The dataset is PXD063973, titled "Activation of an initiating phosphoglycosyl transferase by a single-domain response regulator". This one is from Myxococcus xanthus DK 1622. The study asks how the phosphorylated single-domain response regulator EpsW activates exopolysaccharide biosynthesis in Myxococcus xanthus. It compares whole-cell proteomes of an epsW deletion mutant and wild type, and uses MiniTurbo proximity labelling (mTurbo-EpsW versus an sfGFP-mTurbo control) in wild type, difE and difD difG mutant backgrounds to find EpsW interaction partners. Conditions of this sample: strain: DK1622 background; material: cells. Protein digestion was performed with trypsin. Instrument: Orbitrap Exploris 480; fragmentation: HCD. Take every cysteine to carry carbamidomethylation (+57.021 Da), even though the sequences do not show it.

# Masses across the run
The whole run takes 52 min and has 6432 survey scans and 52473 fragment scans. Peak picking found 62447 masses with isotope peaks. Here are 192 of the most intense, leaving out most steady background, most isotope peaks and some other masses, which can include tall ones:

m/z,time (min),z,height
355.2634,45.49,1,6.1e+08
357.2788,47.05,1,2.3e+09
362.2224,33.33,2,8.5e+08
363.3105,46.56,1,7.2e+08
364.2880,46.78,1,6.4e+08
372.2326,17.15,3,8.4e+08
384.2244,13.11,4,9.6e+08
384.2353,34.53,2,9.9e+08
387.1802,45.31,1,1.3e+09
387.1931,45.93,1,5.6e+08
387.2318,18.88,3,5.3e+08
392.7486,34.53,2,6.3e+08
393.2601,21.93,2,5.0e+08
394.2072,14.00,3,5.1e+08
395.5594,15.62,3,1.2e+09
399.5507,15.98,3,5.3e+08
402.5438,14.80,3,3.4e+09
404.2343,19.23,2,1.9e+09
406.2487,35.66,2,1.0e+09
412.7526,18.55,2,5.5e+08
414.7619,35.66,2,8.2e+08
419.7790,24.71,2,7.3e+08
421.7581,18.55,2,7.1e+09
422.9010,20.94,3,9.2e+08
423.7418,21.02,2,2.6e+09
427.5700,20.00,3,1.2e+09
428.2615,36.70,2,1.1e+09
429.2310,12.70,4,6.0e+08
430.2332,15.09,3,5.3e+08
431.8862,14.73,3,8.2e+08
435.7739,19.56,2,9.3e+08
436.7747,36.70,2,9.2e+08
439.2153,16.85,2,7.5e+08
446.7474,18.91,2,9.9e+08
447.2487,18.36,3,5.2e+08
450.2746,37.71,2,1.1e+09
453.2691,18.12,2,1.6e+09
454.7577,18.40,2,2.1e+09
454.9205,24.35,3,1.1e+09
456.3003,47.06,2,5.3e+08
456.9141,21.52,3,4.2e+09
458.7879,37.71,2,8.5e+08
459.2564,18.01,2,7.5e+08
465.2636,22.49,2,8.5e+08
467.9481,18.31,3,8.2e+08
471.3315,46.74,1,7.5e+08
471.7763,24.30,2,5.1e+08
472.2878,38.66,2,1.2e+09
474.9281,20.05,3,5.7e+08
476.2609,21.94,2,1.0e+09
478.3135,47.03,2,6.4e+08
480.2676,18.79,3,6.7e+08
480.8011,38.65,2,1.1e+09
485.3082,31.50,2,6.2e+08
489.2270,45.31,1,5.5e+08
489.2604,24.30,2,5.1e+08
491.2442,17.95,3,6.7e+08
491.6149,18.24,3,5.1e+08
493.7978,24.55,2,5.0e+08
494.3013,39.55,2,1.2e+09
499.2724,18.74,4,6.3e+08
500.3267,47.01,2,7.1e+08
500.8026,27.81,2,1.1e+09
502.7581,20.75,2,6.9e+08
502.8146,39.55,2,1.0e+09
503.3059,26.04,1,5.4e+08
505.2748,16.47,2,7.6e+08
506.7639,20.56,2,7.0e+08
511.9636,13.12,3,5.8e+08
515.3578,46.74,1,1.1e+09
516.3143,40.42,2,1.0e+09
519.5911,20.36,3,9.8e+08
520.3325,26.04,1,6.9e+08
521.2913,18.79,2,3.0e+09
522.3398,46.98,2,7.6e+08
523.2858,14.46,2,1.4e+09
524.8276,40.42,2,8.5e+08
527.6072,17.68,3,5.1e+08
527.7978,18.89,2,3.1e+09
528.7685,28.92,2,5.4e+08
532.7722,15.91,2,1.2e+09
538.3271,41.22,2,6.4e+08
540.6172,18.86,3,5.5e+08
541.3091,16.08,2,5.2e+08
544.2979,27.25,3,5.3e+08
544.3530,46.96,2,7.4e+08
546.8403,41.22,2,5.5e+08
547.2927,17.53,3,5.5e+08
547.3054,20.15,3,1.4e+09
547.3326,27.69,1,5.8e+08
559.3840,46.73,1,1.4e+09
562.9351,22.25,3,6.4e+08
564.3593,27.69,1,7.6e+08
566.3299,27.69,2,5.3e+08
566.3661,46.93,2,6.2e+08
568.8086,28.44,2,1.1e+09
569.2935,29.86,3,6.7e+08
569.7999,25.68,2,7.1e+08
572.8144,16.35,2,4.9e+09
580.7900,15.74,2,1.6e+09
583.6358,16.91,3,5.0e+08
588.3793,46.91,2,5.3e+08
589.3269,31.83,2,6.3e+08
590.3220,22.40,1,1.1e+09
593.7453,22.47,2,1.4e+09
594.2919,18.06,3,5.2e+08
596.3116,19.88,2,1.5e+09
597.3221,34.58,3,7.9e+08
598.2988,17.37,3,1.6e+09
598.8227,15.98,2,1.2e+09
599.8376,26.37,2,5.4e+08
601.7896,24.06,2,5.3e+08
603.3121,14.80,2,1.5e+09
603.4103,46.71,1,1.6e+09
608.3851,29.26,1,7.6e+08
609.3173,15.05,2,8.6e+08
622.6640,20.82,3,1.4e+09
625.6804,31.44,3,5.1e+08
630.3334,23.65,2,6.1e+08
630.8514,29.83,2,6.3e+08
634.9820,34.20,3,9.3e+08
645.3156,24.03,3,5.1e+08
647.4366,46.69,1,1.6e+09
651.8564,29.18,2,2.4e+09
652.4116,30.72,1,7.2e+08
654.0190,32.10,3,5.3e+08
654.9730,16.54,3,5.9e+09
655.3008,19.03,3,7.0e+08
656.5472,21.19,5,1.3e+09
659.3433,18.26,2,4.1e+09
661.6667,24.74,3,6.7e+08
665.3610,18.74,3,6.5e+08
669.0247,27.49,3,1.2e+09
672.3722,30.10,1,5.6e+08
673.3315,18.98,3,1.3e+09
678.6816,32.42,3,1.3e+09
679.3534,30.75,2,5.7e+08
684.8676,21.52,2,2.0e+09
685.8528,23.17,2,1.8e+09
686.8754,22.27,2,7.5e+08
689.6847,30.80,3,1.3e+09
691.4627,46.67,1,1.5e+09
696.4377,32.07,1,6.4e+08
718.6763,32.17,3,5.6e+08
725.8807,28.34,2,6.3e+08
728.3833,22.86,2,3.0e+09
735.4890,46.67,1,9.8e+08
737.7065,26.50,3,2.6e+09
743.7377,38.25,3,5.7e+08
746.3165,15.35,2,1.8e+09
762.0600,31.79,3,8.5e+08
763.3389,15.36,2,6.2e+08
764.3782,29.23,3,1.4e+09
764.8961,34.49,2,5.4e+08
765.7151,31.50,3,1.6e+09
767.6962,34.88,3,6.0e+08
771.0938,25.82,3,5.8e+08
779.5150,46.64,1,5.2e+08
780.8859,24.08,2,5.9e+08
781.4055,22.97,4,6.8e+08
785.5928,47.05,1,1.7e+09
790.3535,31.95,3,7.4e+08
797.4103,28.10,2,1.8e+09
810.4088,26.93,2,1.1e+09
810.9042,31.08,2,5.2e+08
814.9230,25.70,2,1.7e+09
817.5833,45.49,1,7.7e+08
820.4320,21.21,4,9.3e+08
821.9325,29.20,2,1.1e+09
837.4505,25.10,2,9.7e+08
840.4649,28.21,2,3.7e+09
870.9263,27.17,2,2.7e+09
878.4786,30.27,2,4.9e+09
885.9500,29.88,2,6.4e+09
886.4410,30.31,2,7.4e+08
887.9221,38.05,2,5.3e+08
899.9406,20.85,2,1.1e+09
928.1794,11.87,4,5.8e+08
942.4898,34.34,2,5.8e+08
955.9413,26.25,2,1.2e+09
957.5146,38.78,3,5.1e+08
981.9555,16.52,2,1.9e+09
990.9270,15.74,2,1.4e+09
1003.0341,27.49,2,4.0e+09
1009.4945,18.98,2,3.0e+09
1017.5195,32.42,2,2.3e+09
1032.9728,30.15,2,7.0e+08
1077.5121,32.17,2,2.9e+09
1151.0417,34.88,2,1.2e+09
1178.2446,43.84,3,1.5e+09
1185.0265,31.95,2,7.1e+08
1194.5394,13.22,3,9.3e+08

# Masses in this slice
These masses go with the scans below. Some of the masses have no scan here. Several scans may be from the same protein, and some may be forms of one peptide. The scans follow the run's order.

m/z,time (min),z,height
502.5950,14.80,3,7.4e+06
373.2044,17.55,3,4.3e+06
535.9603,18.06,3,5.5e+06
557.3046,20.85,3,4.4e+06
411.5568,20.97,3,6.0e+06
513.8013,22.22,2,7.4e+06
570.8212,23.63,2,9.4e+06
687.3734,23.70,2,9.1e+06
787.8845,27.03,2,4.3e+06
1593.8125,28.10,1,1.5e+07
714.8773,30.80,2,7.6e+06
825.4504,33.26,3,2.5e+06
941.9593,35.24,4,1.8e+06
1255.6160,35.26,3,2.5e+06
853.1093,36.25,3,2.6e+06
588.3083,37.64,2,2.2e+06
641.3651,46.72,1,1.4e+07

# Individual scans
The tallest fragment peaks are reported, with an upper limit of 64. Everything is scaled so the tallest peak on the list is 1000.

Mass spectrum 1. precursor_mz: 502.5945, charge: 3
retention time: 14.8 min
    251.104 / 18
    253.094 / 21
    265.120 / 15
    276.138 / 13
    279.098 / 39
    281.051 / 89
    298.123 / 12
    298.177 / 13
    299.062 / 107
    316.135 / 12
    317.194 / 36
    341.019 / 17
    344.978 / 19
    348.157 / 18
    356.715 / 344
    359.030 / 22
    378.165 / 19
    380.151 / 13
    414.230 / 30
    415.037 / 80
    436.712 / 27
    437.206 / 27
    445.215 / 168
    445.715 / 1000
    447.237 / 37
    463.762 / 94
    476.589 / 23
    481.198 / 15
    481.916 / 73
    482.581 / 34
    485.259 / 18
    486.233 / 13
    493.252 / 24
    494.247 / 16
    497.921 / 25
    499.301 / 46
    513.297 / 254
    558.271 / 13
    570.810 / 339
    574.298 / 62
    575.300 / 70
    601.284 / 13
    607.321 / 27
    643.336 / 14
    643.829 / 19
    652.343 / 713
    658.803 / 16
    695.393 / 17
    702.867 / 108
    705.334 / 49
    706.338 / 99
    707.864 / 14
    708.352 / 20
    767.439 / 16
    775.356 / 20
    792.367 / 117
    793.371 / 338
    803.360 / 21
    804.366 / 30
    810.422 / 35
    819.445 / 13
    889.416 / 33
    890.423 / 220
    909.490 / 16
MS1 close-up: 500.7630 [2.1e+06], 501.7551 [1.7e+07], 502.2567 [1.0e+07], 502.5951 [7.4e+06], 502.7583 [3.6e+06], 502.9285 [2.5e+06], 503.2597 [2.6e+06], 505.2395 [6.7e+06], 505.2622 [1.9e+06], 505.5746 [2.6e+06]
Candidate: TTYDVVDGRPVQR [almost certain]
Peak labels:
m/z 499.301: y4
m/z 356.715: y6^2 +GR
m/z 414.230: y7^2 +D
m/z 463.762: y8^2 +V
m/z 513.297: y9^2 +V
m/z 570.810: y10^2 +D
m/z 652.343: y11^2 +Y
m/z 702.867: y12^2 +T
m/z 481.198: b4
m/z 695.393: y6-17
m/z 810.422: y7-17
m/z 909.490: y8-17
m/z 643.336: y11-18^2
m/z 643.829: y11-17^2
m/z 348.157: b3-18
m/z 378.165: internal YDV
Another precursor seems to contribute: IPSMQEAAR (2+, m/z 501.75): b3 298.177, y3 317.194, y5 574.298, y6 705.334, y7 792.367, y8 889.416

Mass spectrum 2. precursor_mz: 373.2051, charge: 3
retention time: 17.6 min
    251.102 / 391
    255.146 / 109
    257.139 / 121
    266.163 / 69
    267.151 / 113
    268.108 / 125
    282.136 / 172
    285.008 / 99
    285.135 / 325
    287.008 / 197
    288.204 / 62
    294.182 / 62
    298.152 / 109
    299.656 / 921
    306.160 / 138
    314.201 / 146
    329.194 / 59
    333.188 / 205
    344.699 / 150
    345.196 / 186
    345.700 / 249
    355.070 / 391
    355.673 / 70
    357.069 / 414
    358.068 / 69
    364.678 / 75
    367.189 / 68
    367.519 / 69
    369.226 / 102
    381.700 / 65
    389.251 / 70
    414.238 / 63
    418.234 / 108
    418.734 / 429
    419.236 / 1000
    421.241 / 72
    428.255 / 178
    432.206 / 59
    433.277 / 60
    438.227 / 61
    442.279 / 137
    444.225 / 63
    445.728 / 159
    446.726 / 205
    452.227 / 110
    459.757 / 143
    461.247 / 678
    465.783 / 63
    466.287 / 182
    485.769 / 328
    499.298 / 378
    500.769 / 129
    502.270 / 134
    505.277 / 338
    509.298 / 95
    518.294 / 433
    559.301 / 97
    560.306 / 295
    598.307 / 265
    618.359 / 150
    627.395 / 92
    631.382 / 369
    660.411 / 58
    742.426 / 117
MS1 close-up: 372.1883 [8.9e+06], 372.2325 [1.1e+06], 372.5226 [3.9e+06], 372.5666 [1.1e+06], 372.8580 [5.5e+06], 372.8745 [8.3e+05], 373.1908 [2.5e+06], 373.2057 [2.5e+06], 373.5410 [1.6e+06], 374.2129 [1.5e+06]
Candidate: FDLDKGPVAR [highly likely]
Peak labels:
m/z 442.279: y4
m/z 499.298: y5 +G
m/z 627.395: y6 +K
m/z 314.201: y6^2
m/z 742.426: y7 +D
m/z 428.255: y8^2 +L
m/z 485.769: y9^2 +D
m/z 559.301: parent^2

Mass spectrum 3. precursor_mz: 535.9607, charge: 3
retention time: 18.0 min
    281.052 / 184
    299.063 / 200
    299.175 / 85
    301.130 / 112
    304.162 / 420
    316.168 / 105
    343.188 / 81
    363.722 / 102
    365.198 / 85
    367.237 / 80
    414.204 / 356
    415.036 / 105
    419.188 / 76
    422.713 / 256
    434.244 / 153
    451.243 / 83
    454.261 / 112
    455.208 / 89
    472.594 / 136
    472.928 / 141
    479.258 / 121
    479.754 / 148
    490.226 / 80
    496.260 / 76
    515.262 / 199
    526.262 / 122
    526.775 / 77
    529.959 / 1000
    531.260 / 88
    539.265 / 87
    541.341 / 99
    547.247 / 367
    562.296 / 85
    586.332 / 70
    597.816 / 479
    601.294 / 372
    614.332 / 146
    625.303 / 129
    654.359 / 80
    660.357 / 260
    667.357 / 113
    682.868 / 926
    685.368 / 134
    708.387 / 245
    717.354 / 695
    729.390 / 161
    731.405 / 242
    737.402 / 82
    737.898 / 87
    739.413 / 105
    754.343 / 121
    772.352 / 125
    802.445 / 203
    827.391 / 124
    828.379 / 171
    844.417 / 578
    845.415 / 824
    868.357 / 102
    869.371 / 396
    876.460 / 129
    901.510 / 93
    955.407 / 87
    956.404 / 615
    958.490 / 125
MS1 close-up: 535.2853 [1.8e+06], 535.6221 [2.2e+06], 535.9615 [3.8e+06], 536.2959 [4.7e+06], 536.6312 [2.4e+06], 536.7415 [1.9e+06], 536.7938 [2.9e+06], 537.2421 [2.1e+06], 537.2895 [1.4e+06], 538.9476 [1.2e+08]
Candidate: QLGIATDRPRPPTSP [almost certain]
Peak labels:
m/z 654.359: y6
m/z 454.261: y8^2 +RP
m/z 562.296: y10^2 +TD
m/z 597.816: y11^2 +A
m/z 682.868: y13^2 +GI
m/z 739.413: y14^2 +L
m/z 299.175: b3 +QLG
m/z 737.402: b14-17^2
m/z 529.959: parent-18^3
m/z 737.898: b14-17^2 M+1

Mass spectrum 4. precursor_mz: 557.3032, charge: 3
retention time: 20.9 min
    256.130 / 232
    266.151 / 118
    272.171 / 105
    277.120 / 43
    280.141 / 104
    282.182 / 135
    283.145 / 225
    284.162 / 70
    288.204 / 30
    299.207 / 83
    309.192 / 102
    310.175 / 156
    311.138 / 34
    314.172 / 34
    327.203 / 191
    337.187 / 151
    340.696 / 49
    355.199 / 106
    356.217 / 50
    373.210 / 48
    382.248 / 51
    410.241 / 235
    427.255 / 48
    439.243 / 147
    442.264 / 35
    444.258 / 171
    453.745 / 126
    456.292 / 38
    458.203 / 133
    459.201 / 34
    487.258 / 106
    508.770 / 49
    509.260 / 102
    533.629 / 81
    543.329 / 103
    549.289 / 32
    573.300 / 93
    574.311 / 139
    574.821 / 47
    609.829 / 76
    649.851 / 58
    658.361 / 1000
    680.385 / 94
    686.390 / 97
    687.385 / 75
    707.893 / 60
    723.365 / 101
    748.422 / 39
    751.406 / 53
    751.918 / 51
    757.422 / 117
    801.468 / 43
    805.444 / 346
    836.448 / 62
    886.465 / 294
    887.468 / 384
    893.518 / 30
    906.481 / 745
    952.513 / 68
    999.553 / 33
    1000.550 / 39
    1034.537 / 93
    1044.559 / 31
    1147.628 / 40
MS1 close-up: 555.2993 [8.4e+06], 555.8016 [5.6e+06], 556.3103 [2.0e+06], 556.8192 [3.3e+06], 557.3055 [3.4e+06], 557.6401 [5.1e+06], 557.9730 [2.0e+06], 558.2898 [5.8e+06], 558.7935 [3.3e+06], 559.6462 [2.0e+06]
Candidate: APSVPALQPEHSAIPR [almost certain]
Peak labels:
m/z 272.171: y2 +PR
m/z 456.292: y4 +AI
m/z 543.329: y5 +S
m/z 680.385: y6 +H
m/z 340.696: y6^2
m/z 906.481: y8 +PE
m/z 453.745: y8^2
m/z 1034.537: y9 +Q
m/z 1147.628: y10 +L
m/z 574.311: y10^2
m/z 609.829: y11^2 +A
m/z 658.361: y12^2 +P
m/z 707.893: y13^2 +V
m/z 751.406: y14^2 +S
m/z 533.629: y15^3 +P
m/z 256.130: b3 +APS
m/z 355.199: b4 +V
m/z 508.770: y9-18^2
m/z 509.260: y9-17^2
m/z 649.851: y12-17^2
m/z 337.187: b4-18
m/z 327.203: a4
m/z 266.151: internal PSV-18
m/z 282.182: internal PAL
m/z 284.162: internal PSV
m/z 410.241: internal PALQ
Another precursor seems to contribute: IIEALEPATR (2+, m/z 556.82): b3 356.217, b4 427.255, y4 444.258, y5 573.300, y7 757.422, y8 886.465, y9 999.553

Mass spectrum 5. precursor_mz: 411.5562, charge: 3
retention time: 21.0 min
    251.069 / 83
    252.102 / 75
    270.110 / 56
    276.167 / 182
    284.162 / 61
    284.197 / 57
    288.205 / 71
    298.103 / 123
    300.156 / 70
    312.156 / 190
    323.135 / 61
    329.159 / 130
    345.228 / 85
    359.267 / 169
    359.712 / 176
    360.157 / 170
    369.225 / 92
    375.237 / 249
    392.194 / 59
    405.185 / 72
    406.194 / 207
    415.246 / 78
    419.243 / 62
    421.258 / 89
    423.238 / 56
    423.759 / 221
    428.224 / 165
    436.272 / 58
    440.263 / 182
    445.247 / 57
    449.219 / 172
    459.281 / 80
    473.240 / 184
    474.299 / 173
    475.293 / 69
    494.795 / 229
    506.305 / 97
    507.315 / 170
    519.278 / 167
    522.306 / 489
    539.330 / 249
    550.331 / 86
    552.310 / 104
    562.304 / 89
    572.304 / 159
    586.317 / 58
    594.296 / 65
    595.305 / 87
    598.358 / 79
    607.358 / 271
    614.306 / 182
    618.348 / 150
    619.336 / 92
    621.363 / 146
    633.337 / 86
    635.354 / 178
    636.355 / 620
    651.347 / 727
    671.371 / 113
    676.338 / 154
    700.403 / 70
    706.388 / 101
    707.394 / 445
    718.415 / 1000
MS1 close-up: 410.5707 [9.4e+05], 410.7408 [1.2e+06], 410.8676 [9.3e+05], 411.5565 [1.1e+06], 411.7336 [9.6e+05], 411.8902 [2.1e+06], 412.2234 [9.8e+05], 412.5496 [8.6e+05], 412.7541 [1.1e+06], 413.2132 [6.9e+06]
Candidate: EDAAKPFDLVK [almost certain]
Peak labels:
m/z 359.267: y3 +LVK
m/z 474.299: y4 +D
m/z 621.363: y5 +F
m/z 718.415: y6 +P
m/z 359.712: y6^2
m/z 423.759: y7^2 +K
m/z 459.281: y8^2 +A
m/z 494.795: y9^2 +A
m/z 552.310: y10^2 +D
m/z 700.403: y6-18
m/z 415.246: y7-17^2
m/z 298.103: b3-18
m/z 594.296: b6-18
m/z 360.157: internal PFD
m/z 473.240: internal PFDL

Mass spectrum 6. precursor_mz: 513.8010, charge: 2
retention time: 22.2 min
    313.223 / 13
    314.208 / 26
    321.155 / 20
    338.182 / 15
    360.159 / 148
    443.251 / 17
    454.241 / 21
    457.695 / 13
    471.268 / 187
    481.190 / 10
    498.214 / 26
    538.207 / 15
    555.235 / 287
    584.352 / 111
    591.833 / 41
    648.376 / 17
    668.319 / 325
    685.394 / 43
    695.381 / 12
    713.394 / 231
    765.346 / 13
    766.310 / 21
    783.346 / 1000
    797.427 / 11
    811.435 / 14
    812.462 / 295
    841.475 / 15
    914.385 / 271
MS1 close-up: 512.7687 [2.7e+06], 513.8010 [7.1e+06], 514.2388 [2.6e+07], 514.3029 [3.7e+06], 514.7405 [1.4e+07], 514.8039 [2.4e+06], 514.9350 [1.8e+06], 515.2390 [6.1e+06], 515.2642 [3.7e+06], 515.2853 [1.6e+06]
Candidate: TLVELPQAR [almost certain]
Peak labels:
m/z 471.268: y4
m/z 584.352: y5 +L
m/z 713.394: y6 +E
m/z 812.462: y7 +V
m/z 314.208: b3 +TLV
m/z 443.251: b4 +E
m/z 454.241: y4-17
m/z 695.381: y6-18
Another precursor seems to contribute: LMDLGCYR (2+, m/z 514.24): y2 338.182, b3 360.159, y3 498.214, y4 555.235, y5 668.319, y6 783.346, y7 914.385

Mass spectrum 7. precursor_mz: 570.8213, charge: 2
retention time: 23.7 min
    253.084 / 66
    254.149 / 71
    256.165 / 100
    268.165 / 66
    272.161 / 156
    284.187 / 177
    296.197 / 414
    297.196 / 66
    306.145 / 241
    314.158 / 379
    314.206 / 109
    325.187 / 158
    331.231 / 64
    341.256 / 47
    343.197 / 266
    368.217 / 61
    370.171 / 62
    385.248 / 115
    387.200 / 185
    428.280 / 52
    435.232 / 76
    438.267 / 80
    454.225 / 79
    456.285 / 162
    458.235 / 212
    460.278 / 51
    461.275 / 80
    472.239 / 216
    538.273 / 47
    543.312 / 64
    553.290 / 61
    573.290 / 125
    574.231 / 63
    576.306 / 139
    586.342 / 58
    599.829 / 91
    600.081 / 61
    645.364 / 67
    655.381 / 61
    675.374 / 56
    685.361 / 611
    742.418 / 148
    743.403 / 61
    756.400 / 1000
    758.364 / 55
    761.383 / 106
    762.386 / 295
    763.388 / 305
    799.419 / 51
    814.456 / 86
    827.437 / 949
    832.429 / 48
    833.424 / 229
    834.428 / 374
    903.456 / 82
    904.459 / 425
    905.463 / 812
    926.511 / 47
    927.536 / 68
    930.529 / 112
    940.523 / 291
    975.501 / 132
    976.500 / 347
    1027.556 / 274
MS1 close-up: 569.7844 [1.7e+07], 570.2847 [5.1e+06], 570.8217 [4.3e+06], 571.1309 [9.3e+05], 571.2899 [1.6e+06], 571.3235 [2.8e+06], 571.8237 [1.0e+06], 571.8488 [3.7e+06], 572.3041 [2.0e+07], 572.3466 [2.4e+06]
Candidate: LSLAAINAPDR [almost certain]
Peak labels:
m/z 387.200: y3 +PDR
m/z 458.235: y4 +A
m/z 685.361: y6 +IN
m/z 756.400: y7 +A
m/z 827.437: y8 +A
m/z 940.523: y9 +L
m/z 1027.556: y10 +S
m/z 314.206: b3 +LSL
m/z 385.248: b4 +A
m/z 456.285: b5 +A
m/z 370.171: y3-17
m/z 296.197: b3-18
m/z 438.267: b5-18
m/z 254.149: internal SLA-18
m/z 256.165: internal LAA
m/z 272.161: internal SLA
m/z 343.197: internal SLAA
Another precursor seems to contribute: YAAAWDEIAK (2+, m/z 569.28): b3 306.145, y4 460.278, y6 761.383, y8 903.456

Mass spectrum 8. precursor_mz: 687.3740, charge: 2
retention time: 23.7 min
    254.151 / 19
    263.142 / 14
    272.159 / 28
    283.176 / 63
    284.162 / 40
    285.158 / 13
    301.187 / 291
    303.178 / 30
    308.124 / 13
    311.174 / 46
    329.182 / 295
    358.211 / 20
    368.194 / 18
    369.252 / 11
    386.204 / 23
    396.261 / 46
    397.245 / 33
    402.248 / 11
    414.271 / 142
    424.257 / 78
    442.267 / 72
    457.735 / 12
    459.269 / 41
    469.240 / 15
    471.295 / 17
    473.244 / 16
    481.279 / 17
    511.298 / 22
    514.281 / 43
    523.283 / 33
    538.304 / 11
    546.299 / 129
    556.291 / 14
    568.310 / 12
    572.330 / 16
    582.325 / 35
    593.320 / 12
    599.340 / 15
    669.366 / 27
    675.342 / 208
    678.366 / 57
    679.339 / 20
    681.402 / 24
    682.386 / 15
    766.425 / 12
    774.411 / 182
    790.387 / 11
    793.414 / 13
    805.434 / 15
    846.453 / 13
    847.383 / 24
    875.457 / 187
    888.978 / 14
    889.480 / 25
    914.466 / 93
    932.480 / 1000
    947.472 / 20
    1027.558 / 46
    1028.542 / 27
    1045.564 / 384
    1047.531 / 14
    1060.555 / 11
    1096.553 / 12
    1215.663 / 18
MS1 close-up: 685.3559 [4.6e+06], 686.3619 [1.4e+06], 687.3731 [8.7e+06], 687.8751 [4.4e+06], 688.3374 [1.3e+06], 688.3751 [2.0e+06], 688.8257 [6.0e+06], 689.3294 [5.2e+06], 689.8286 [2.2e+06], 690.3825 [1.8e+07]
Candidate: GTGLIGTVESGVQR [almost certain]
Peak labels:
m/z 303.178: y2 +QR
m/z 402.248: y3 +V
m/z 459.269: y4 +G
m/z 546.299: y5 +S
m/z 675.342: y6 +E
m/z 774.411: y7 +V
m/z 875.457: y8 +T
m/z 932.480: y9 +G
m/z 1045.564: y10 +I
m/z 523.283: y10^2
m/z 1215.663: y12 +GL
m/z 329.182: b4
m/z 442.267: b5 +I
m/z 914.466: y9-18
m/z 457.735: y9-18^2
m/z 1027.558: y10-18
m/z 1028.542: y10-17
m/z 514.281: y10-18^2
m/z 311.174: b4-18
m/z 424.257: b5-18
m/z 481.279: b6-18
m/z 582.325: b7-18
m/z 301.187: a4
m/z 414.271: a5
m/z 678.366: parent-18^2
m/z 254.151: internal TGL-18
m/z 272.159: internal TGL
m/z 285.158: internal GVQ

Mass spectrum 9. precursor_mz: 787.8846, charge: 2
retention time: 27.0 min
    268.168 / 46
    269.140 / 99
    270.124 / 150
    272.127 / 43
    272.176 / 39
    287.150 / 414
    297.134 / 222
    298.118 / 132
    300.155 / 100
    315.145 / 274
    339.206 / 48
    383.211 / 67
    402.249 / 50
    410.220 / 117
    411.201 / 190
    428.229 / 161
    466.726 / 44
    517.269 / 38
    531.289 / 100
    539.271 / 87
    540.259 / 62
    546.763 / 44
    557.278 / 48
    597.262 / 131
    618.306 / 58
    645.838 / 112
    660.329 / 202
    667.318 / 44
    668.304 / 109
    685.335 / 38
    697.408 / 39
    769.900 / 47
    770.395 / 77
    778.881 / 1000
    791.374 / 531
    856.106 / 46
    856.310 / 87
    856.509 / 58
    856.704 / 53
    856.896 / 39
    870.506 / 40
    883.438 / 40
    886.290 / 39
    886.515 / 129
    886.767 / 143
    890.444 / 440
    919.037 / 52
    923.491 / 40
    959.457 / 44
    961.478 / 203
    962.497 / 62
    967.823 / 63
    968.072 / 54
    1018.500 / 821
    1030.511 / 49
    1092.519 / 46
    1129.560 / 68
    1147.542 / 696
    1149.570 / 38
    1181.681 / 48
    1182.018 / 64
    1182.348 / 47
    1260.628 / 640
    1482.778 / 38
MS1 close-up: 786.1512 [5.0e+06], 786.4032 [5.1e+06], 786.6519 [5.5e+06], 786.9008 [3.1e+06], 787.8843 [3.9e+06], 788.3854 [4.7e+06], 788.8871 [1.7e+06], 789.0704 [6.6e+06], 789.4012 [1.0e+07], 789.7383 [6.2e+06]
Candidate: QWLEGAVMEEQVR [almost certain]
Peak labels:
m/z 402.249: y3 +QVR
m/z 531.289: y4 +E
m/z 660.329: y5 +E
m/z 791.374: y6 +M
m/z 890.444: y7 +V
m/z 961.478: y8 +A
m/z 1018.500: y9 +G
m/z 1147.542: y10 +E
m/z 1260.628: y11 +L
m/z 315.145: b2 +QW
m/z 428.229: b3 +L
m/z 557.278: b4 +E
m/z 685.335: b6 +GA
m/z 297.134: b2-18
m/z 298.118: b2-17
m/z 410.220: b3-18
m/z 411.201: b3-17
m/z 597.262: b5-17
m/z 667.318: b6-18
m/z 668.304: b6-17
m/z 287.150: a2
m/z 778.881: parent-18^2
m/z 300.155: internal LEG

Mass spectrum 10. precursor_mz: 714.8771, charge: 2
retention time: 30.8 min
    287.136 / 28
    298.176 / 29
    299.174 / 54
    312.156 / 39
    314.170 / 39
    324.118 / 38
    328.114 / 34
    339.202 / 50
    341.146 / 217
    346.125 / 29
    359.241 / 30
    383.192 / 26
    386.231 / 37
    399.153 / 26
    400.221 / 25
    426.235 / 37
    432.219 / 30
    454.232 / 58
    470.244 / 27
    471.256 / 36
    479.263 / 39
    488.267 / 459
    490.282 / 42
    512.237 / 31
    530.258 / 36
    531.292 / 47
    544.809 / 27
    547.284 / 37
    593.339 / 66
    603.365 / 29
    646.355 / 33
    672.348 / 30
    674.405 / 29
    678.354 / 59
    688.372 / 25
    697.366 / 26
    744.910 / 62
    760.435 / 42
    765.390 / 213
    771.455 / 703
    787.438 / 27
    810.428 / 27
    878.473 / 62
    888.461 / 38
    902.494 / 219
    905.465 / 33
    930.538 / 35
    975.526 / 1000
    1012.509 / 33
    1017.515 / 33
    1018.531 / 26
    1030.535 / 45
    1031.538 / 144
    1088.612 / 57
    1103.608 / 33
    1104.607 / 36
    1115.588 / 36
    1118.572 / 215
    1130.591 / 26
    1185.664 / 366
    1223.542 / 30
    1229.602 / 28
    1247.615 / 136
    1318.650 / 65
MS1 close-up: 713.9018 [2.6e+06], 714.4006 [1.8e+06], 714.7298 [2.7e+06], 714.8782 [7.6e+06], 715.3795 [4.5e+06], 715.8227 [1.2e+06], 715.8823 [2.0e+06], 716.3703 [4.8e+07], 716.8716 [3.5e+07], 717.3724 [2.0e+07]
Candidate: NEPLPLSFVQER [almost certain]
Peak labels:
m/z 432.219: y3 +QER
m/z 531.292: y4 +V
m/z 678.354: y5 +F
m/z 765.390: y6 +S
m/z 878.473: y7 +L
m/z 975.526: y8 +P
m/z 488.267: y8^2
m/z 1088.612: y9 +L
m/z 544.809: y9^2
m/z 1185.664: y10 +P
m/z 593.339: y10^2
m/z 341.146: b3 +NEP
m/z 454.232: b4 +L
m/z 287.136: y2-17
m/z 479.263: y8-18^2
m/z 324.118: b3-17
m/z 646.355: b6-18
m/z 426.235: a4
m/z 298.176: internal PLS

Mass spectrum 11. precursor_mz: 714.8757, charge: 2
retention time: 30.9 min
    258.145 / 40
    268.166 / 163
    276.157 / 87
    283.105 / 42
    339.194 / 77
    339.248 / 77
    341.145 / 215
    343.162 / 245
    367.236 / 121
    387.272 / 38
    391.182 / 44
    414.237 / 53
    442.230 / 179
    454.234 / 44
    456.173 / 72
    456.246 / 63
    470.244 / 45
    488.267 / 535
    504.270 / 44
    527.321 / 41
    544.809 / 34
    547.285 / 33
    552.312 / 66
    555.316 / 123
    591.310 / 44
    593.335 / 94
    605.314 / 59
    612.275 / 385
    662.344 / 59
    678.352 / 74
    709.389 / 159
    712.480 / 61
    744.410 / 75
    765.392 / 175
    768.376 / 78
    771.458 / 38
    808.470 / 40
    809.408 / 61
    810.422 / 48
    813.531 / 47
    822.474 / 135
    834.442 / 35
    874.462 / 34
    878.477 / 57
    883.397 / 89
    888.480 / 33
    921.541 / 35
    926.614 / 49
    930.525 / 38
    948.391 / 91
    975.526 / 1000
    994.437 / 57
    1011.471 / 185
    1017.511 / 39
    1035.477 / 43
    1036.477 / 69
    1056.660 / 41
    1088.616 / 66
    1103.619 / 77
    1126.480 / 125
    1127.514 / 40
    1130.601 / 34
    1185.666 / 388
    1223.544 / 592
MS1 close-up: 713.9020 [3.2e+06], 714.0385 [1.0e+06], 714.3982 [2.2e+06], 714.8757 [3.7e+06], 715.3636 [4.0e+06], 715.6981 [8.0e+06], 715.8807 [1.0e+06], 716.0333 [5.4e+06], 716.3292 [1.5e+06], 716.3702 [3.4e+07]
Same precursor as scan 10 and at about the same time. Recurring here: scan 10's y6, y7, y8, y8^2, y9, y9^2, y10 and y10^2.
Candidate: NEPLPLSFVQER [almost certain]
Peak labels:
m/z 678.352: y5
m/z 765.392: y6 +S
m/z 878.477: y7 +L
m/z 975.526: y8 +P
m/z 488.267: y8^2
m/z 1088.616: y9 +L
m/z 544.809: y9^2
m/z 1185.666: y10 +P
m/z 593.335: y10^2
m/z 341.145: b3 +NEP
m/z 454.234: b4 +L
Another precursor seems to contribute: VDQVIPGLVPDQDYTLDEK (3+, m/z 715.36): y2 276.157, b3 343.162, y3 391.182, b4 442.230, y4 504.270, b5 555.316, y5 605.314, b7 709.389, y6 768.376, b8 822.474, b9 921.541, y10 1223.544

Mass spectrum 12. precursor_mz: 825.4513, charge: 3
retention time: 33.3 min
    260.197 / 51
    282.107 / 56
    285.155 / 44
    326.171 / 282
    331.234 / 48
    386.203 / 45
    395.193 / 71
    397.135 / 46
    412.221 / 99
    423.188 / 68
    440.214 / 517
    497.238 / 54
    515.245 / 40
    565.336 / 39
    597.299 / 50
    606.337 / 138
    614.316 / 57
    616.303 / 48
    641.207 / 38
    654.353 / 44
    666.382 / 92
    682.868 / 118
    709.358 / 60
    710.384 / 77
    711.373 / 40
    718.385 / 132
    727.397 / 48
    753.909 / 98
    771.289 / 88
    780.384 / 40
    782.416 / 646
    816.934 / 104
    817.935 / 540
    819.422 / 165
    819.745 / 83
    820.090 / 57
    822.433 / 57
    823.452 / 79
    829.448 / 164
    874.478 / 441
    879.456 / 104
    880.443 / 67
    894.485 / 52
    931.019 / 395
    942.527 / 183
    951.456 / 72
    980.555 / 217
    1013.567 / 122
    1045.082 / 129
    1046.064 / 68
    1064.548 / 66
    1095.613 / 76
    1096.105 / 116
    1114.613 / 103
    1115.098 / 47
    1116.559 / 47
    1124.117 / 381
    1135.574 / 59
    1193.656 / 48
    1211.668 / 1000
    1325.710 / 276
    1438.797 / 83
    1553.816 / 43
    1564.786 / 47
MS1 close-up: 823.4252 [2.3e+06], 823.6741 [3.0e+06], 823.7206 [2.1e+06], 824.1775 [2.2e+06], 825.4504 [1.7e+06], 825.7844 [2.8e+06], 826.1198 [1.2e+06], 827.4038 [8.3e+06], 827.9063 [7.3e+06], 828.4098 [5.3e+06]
Candidate: NLGTEVLLAGAAGEGGLLPRPPSER [almost certain]
Peak labels:
m/z 654.353: y12^2
m/z 682.868: y13^2 +G
m/z 718.385: y14^2 +A
m/z 753.909: y15^2 +A
m/z 782.416: y16^2 +G
m/z 817.935: y17^2 +A
m/z 874.478: y18^2 +L
m/z 931.019: y19^2 +L
m/z 980.555: y20^2 +V
m/z 1045.082: y21^2 +E
m/z 1095.613: y22^2 +T
m/z 1124.117: y23^2 +G
m/z 285.155: b3 +NLG
m/z 386.203: b4 +T
m/z 515.245: b5 +E
m/z 614.316: b6 +V
m/z 727.397: b7 +L
m/z 1115.098: y23-18^2
m/z 497.238: b5-18
m/z 597.299: b6-17
m/z 710.384: b7-17
m/z 823.452: b8-17
m/z 894.485: b9-17
m/z 1096.105: y22^2 M+1

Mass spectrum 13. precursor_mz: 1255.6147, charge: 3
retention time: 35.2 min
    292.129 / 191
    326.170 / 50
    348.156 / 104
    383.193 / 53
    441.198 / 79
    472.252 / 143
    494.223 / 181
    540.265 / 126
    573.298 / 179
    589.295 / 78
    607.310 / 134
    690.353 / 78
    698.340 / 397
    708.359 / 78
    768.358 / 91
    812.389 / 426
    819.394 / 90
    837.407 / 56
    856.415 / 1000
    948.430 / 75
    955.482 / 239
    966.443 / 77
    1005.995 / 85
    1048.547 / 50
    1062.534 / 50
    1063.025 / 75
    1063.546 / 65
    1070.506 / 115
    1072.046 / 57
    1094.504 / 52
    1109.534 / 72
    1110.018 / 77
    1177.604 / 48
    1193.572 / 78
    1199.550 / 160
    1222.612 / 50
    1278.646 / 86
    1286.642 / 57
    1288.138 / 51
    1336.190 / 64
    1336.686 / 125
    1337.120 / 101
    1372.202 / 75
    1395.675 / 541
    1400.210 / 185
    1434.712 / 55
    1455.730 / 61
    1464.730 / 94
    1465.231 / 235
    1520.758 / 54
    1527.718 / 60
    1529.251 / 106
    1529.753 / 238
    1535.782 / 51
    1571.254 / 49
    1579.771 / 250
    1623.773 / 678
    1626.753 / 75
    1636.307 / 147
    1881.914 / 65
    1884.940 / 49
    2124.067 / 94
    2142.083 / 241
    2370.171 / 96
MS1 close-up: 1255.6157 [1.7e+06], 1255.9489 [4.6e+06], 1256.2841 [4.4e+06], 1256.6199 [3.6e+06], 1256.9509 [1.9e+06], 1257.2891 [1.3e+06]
Candidate: TTYQLTEEGAVQLIHAEGSLPMPVEDVPGETPEAR [almost certain]
Peak labels:
m/z 472.252: y4
m/z 573.298: y5 +T
m/z 856.415: y8 +PGE
m/z 955.482: y9 +V
m/z 1070.506: y10 +D
m/z 1199.550: y11 +E
m/z 1395.675: y13 +PV
m/z 698.340: y13^2
m/z 1623.773: y15 +PM
m/z 812.389: y15^2
m/z 1109.534: y21^2
m/z 1222.612: y23^2 +LI
m/z 1286.642: y24^2 +Q
m/z 1336.190: y25^2 +V
m/z 1400.210: y27^2 +GA
m/z 1464.730: y28^2 +E
m/z 1529.251: y29^2 +E
m/z 1579.771: y30^2 +T
m/z 1636.307: y31^2 +L
m/z 494.223: b4
m/z 607.310: b5 +L
m/z 708.359: b6 +T
m/z 837.407: b7 +E
m/z 966.443: b8 +E
m/z 1094.504: b10 +GA
m/z 1193.572: b11 +V
m/z 1434.712: b13 +QL
m/z 1884.940: b17
m/z 2142.083: b20 +GSL
m/z 2370.171: b22 +PM
m/z 1455.730: y28-18^2
m/z 1571.254: y30-17^2
m/z 348.156: b3-18
m/z 589.295: b5-18
m/z 690.353: b6-18
m/z 819.394: b7-18
m/z 948.430: b8-18
m/z 1005.995: b19-18^2
m/z 2124.067: b20-18
m/z 1062.534: b20-18^2
m/z 1063.025: b20-17^2
m/z 292.129: internal YQ
m/z 326.170: internal PVE
m/z 383.193: internal VPGE
m/z 441.198: internal PVED
m/z 540.265: internal PVEDV
m/z 1336.686: y25^2 M+1
m/z 1465.231: y28^2 M+1
m/z 1529.753: y29^2 M+1

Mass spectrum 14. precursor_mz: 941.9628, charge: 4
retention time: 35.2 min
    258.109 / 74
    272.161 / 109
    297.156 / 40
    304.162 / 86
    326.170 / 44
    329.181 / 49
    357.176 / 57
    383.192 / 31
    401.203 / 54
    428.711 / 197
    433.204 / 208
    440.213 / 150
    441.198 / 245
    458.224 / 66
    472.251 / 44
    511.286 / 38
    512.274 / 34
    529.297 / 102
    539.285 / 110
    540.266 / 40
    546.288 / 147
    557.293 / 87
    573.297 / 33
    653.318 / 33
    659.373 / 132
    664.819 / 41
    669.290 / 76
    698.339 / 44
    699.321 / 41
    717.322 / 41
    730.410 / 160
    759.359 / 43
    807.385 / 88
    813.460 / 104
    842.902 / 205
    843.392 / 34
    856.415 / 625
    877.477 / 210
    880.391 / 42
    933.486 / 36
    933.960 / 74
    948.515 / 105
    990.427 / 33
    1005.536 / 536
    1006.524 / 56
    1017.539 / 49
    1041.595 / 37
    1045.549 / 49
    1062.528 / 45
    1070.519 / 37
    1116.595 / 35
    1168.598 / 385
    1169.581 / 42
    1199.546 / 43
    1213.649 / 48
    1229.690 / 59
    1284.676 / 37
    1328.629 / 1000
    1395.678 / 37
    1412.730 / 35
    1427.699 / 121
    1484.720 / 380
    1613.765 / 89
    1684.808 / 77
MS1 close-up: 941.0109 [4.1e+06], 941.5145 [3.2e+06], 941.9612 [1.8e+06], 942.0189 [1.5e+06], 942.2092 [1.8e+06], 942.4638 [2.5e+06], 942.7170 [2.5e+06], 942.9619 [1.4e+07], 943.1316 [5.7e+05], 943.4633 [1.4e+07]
The same neutral mass as scan 13, in a different charge state and at about the same time. Shared peaks include scan 13's y4, y5, y8, y10, y11, y13 and y13^2.
Candidate: TTYQLTEEGAVQLIHAEGSLPMPVEDVPGETPEAR [about even]
Peak labels:
m/z 472.251: y4
m/z 573.297: y5 +T
m/z 759.359: y7 +GE
m/z 856.415: y8 +P
m/z 428.711: y8^2
m/z 1070.519: y10 +DV
m/z 1199.546: y11 +E
m/z 1395.678: y13 +PV
m/z 698.339: y13^2
m/z 933.960: b17-18^2
m/z 1062.528: b20-18^2
Another precursor seems to contribute: SIAEGVCYGAFALIEER (2+, m/z 942.96): b3 272.161, y2 304.162, b4 401.203, y3 433.204, b5 458.224, y4 546.288, b6 557.293, y5 659.373, b7 717.322, y6 730.410, y7 877.477, b8 880.391, y8 948.515, y9 1005.536, y10 1168.598, y11 1328.629, y12 1427.699, y13 1484.720, y14 1613.765, y15 1684.808

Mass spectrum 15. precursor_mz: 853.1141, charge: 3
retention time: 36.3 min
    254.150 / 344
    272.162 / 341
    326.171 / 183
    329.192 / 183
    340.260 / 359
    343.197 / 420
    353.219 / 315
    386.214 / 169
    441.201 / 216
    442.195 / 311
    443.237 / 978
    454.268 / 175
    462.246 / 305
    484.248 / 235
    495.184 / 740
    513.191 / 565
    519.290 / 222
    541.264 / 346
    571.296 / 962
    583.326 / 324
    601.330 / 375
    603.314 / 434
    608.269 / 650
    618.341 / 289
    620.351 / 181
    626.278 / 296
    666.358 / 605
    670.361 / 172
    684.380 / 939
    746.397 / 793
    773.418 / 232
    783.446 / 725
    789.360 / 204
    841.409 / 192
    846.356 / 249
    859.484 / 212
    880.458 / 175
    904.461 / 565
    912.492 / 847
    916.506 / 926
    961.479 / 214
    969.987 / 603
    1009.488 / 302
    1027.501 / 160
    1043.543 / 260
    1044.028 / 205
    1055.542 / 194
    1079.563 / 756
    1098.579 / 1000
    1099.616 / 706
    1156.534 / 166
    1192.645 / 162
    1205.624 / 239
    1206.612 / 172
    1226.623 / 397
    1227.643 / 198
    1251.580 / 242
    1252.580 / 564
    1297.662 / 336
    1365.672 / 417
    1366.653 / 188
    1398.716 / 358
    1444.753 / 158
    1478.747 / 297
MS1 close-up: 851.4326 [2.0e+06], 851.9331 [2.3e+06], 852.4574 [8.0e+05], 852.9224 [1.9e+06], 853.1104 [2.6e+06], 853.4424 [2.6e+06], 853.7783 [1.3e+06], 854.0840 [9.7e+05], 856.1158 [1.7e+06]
Candidate: GLTVTFPSEQVTAQWEVLQGGGPR [highly likely]
Peak labels:
m/z 329.192: y3 +GPR
m/z 386.214: y4 +G
m/z 443.237: y5 +G
m/z 571.296: y6 +Q
m/z 684.380: y7 +L
m/z 783.446: y8 +V
m/z 912.492: y9 +E
m/z 1098.579: y10 +W
m/z 1226.623: y11 +Q
m/z 1297.662: y12 +A
m/z 1398.716: y13 +T
m/z 969.987: y18^2
m/z 272.162: b3 +GLT
m/z 961.479: y18-17^2
m/z 254.150: b3-18
m/z 353.219: b4-18
m/z 454.268: b5-18
m/z 601.330: b6-18
m/z 442.195: internal PSEQ
m/z 541.264: internal PSEQV

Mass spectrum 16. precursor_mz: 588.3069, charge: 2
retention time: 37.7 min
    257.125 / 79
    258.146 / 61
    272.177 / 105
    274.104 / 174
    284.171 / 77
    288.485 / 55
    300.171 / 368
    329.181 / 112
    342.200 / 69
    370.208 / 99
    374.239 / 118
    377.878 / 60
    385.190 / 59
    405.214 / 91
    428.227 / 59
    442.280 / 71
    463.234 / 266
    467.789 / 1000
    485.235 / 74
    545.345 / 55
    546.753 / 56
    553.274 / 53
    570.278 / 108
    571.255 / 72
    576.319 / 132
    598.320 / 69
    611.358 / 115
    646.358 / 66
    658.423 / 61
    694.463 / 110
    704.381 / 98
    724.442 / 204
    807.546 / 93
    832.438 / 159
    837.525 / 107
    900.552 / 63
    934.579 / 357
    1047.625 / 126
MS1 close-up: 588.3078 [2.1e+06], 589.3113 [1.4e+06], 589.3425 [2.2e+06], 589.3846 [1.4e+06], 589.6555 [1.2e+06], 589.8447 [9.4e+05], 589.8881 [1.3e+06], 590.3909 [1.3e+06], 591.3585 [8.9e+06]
Candidate: LWYLQQLDP [almost certain]
Peak labels:
m/z 300.171: b2 +LW
m/z 463.234: b3 +Y
m/z 576.319: b4 +L
m/z 704.381: b5 +Q
m/z 832.438: b6 +Q
m/z 272.177: a2
m/z 370.208: internal LQQ
m/z 405.214: internal YLQ
m/z 485.235: internal QQLD

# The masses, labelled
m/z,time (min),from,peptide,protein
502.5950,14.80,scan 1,TTYDVVDGRPVQR,Non-ribosomal peptide synthetase/polyketide synthase (Q1D5W2)
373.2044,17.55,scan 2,FDLDKGPVAR,Non-ribosomal peptide synthetase/polyketide synthase (Q1D5W2)
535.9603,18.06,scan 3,QLGIATDRPRPPTSP,Non-ribosomal peptide synthetase/polyketide synthase (Q1D5W2)
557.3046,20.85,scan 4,APSVPALQPEHSAIPR,Non-ribosomal peptide synthetase/polyketide synthase (Q1D5W2)
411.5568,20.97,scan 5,EDAAKPFDLVK,Non-ribosomal peptide synthetase/polyketide synthase (Q1D5W2)
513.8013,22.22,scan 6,TLVELPQAR,Non-ribosomal peptide synthetase/polyketide synthase (Q1D5W2)
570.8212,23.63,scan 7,LSLAAINAPDR,Non-ribosomal peptide synthetase/polyketide synthase (Q1D5W2)
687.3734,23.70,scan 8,GTGLIGTVESGVQR,Non-ribosomal peptide synthetase/polyketide synthase (Q1D5W2)
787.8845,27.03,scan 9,QWLEGAVMEEQVR,Non-ribosomal peptide synthetase/polyketide synthase (Q1D5W2)
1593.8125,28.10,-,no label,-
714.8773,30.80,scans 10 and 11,NEPLPLSFVQER,Non-ribosomal peptide synthetase/polyketide synthase (Q1D5W2)
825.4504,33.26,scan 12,NLGTEVLLAGAAGEGGLLPRPPSER,Non-ribosomal peptide synthetase/polyketide synthase (Q1D5W2)
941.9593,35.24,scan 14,TTYQLTEEGAVQLIHAEGSLPMPVEDVPGETPEAR (uncertain),"Non-ribosomal peptide synthetase/polyketide synthase (Q1D5W2), if the peptide is right"
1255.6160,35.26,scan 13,TTYQLTEEGAVQLIHAEGSLPMPVEDVPGETPEAR,Non-ribosomal peptide synthetase/polyketide synthase (Q1D5W2)
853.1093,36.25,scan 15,GLTVTFPSEQVTAQWEVLQGGGPR,Non-ribosomal peptide synthetase/polyketide synthase (Q1D5W2)
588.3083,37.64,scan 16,LWYLQQLDP,Non-ribosomal peptide synthetase/polyketide synthase (Q1D5W2)
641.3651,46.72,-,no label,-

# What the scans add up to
- Scans 1, 2, 3, 4, 5, 6, 7, 8, 9, 10, 11, 12, 13, 15 and 16: 14 peptides of Non-ribosomal peptide synthetase/polyketide synthase (MXAN_3779, Q1D5W2). These scans cover residues 7103-7113, 7449-7460, 7507-7519, 7550-7560, 7654-7668, 8115-8138, 8434-8447, 8529-8537, 8562-8586, 8683-8698, 8714-8722, 8760-8794, 8810-8819 and 8884-8896 of its 14274 residues. Scan 14 may belong here too.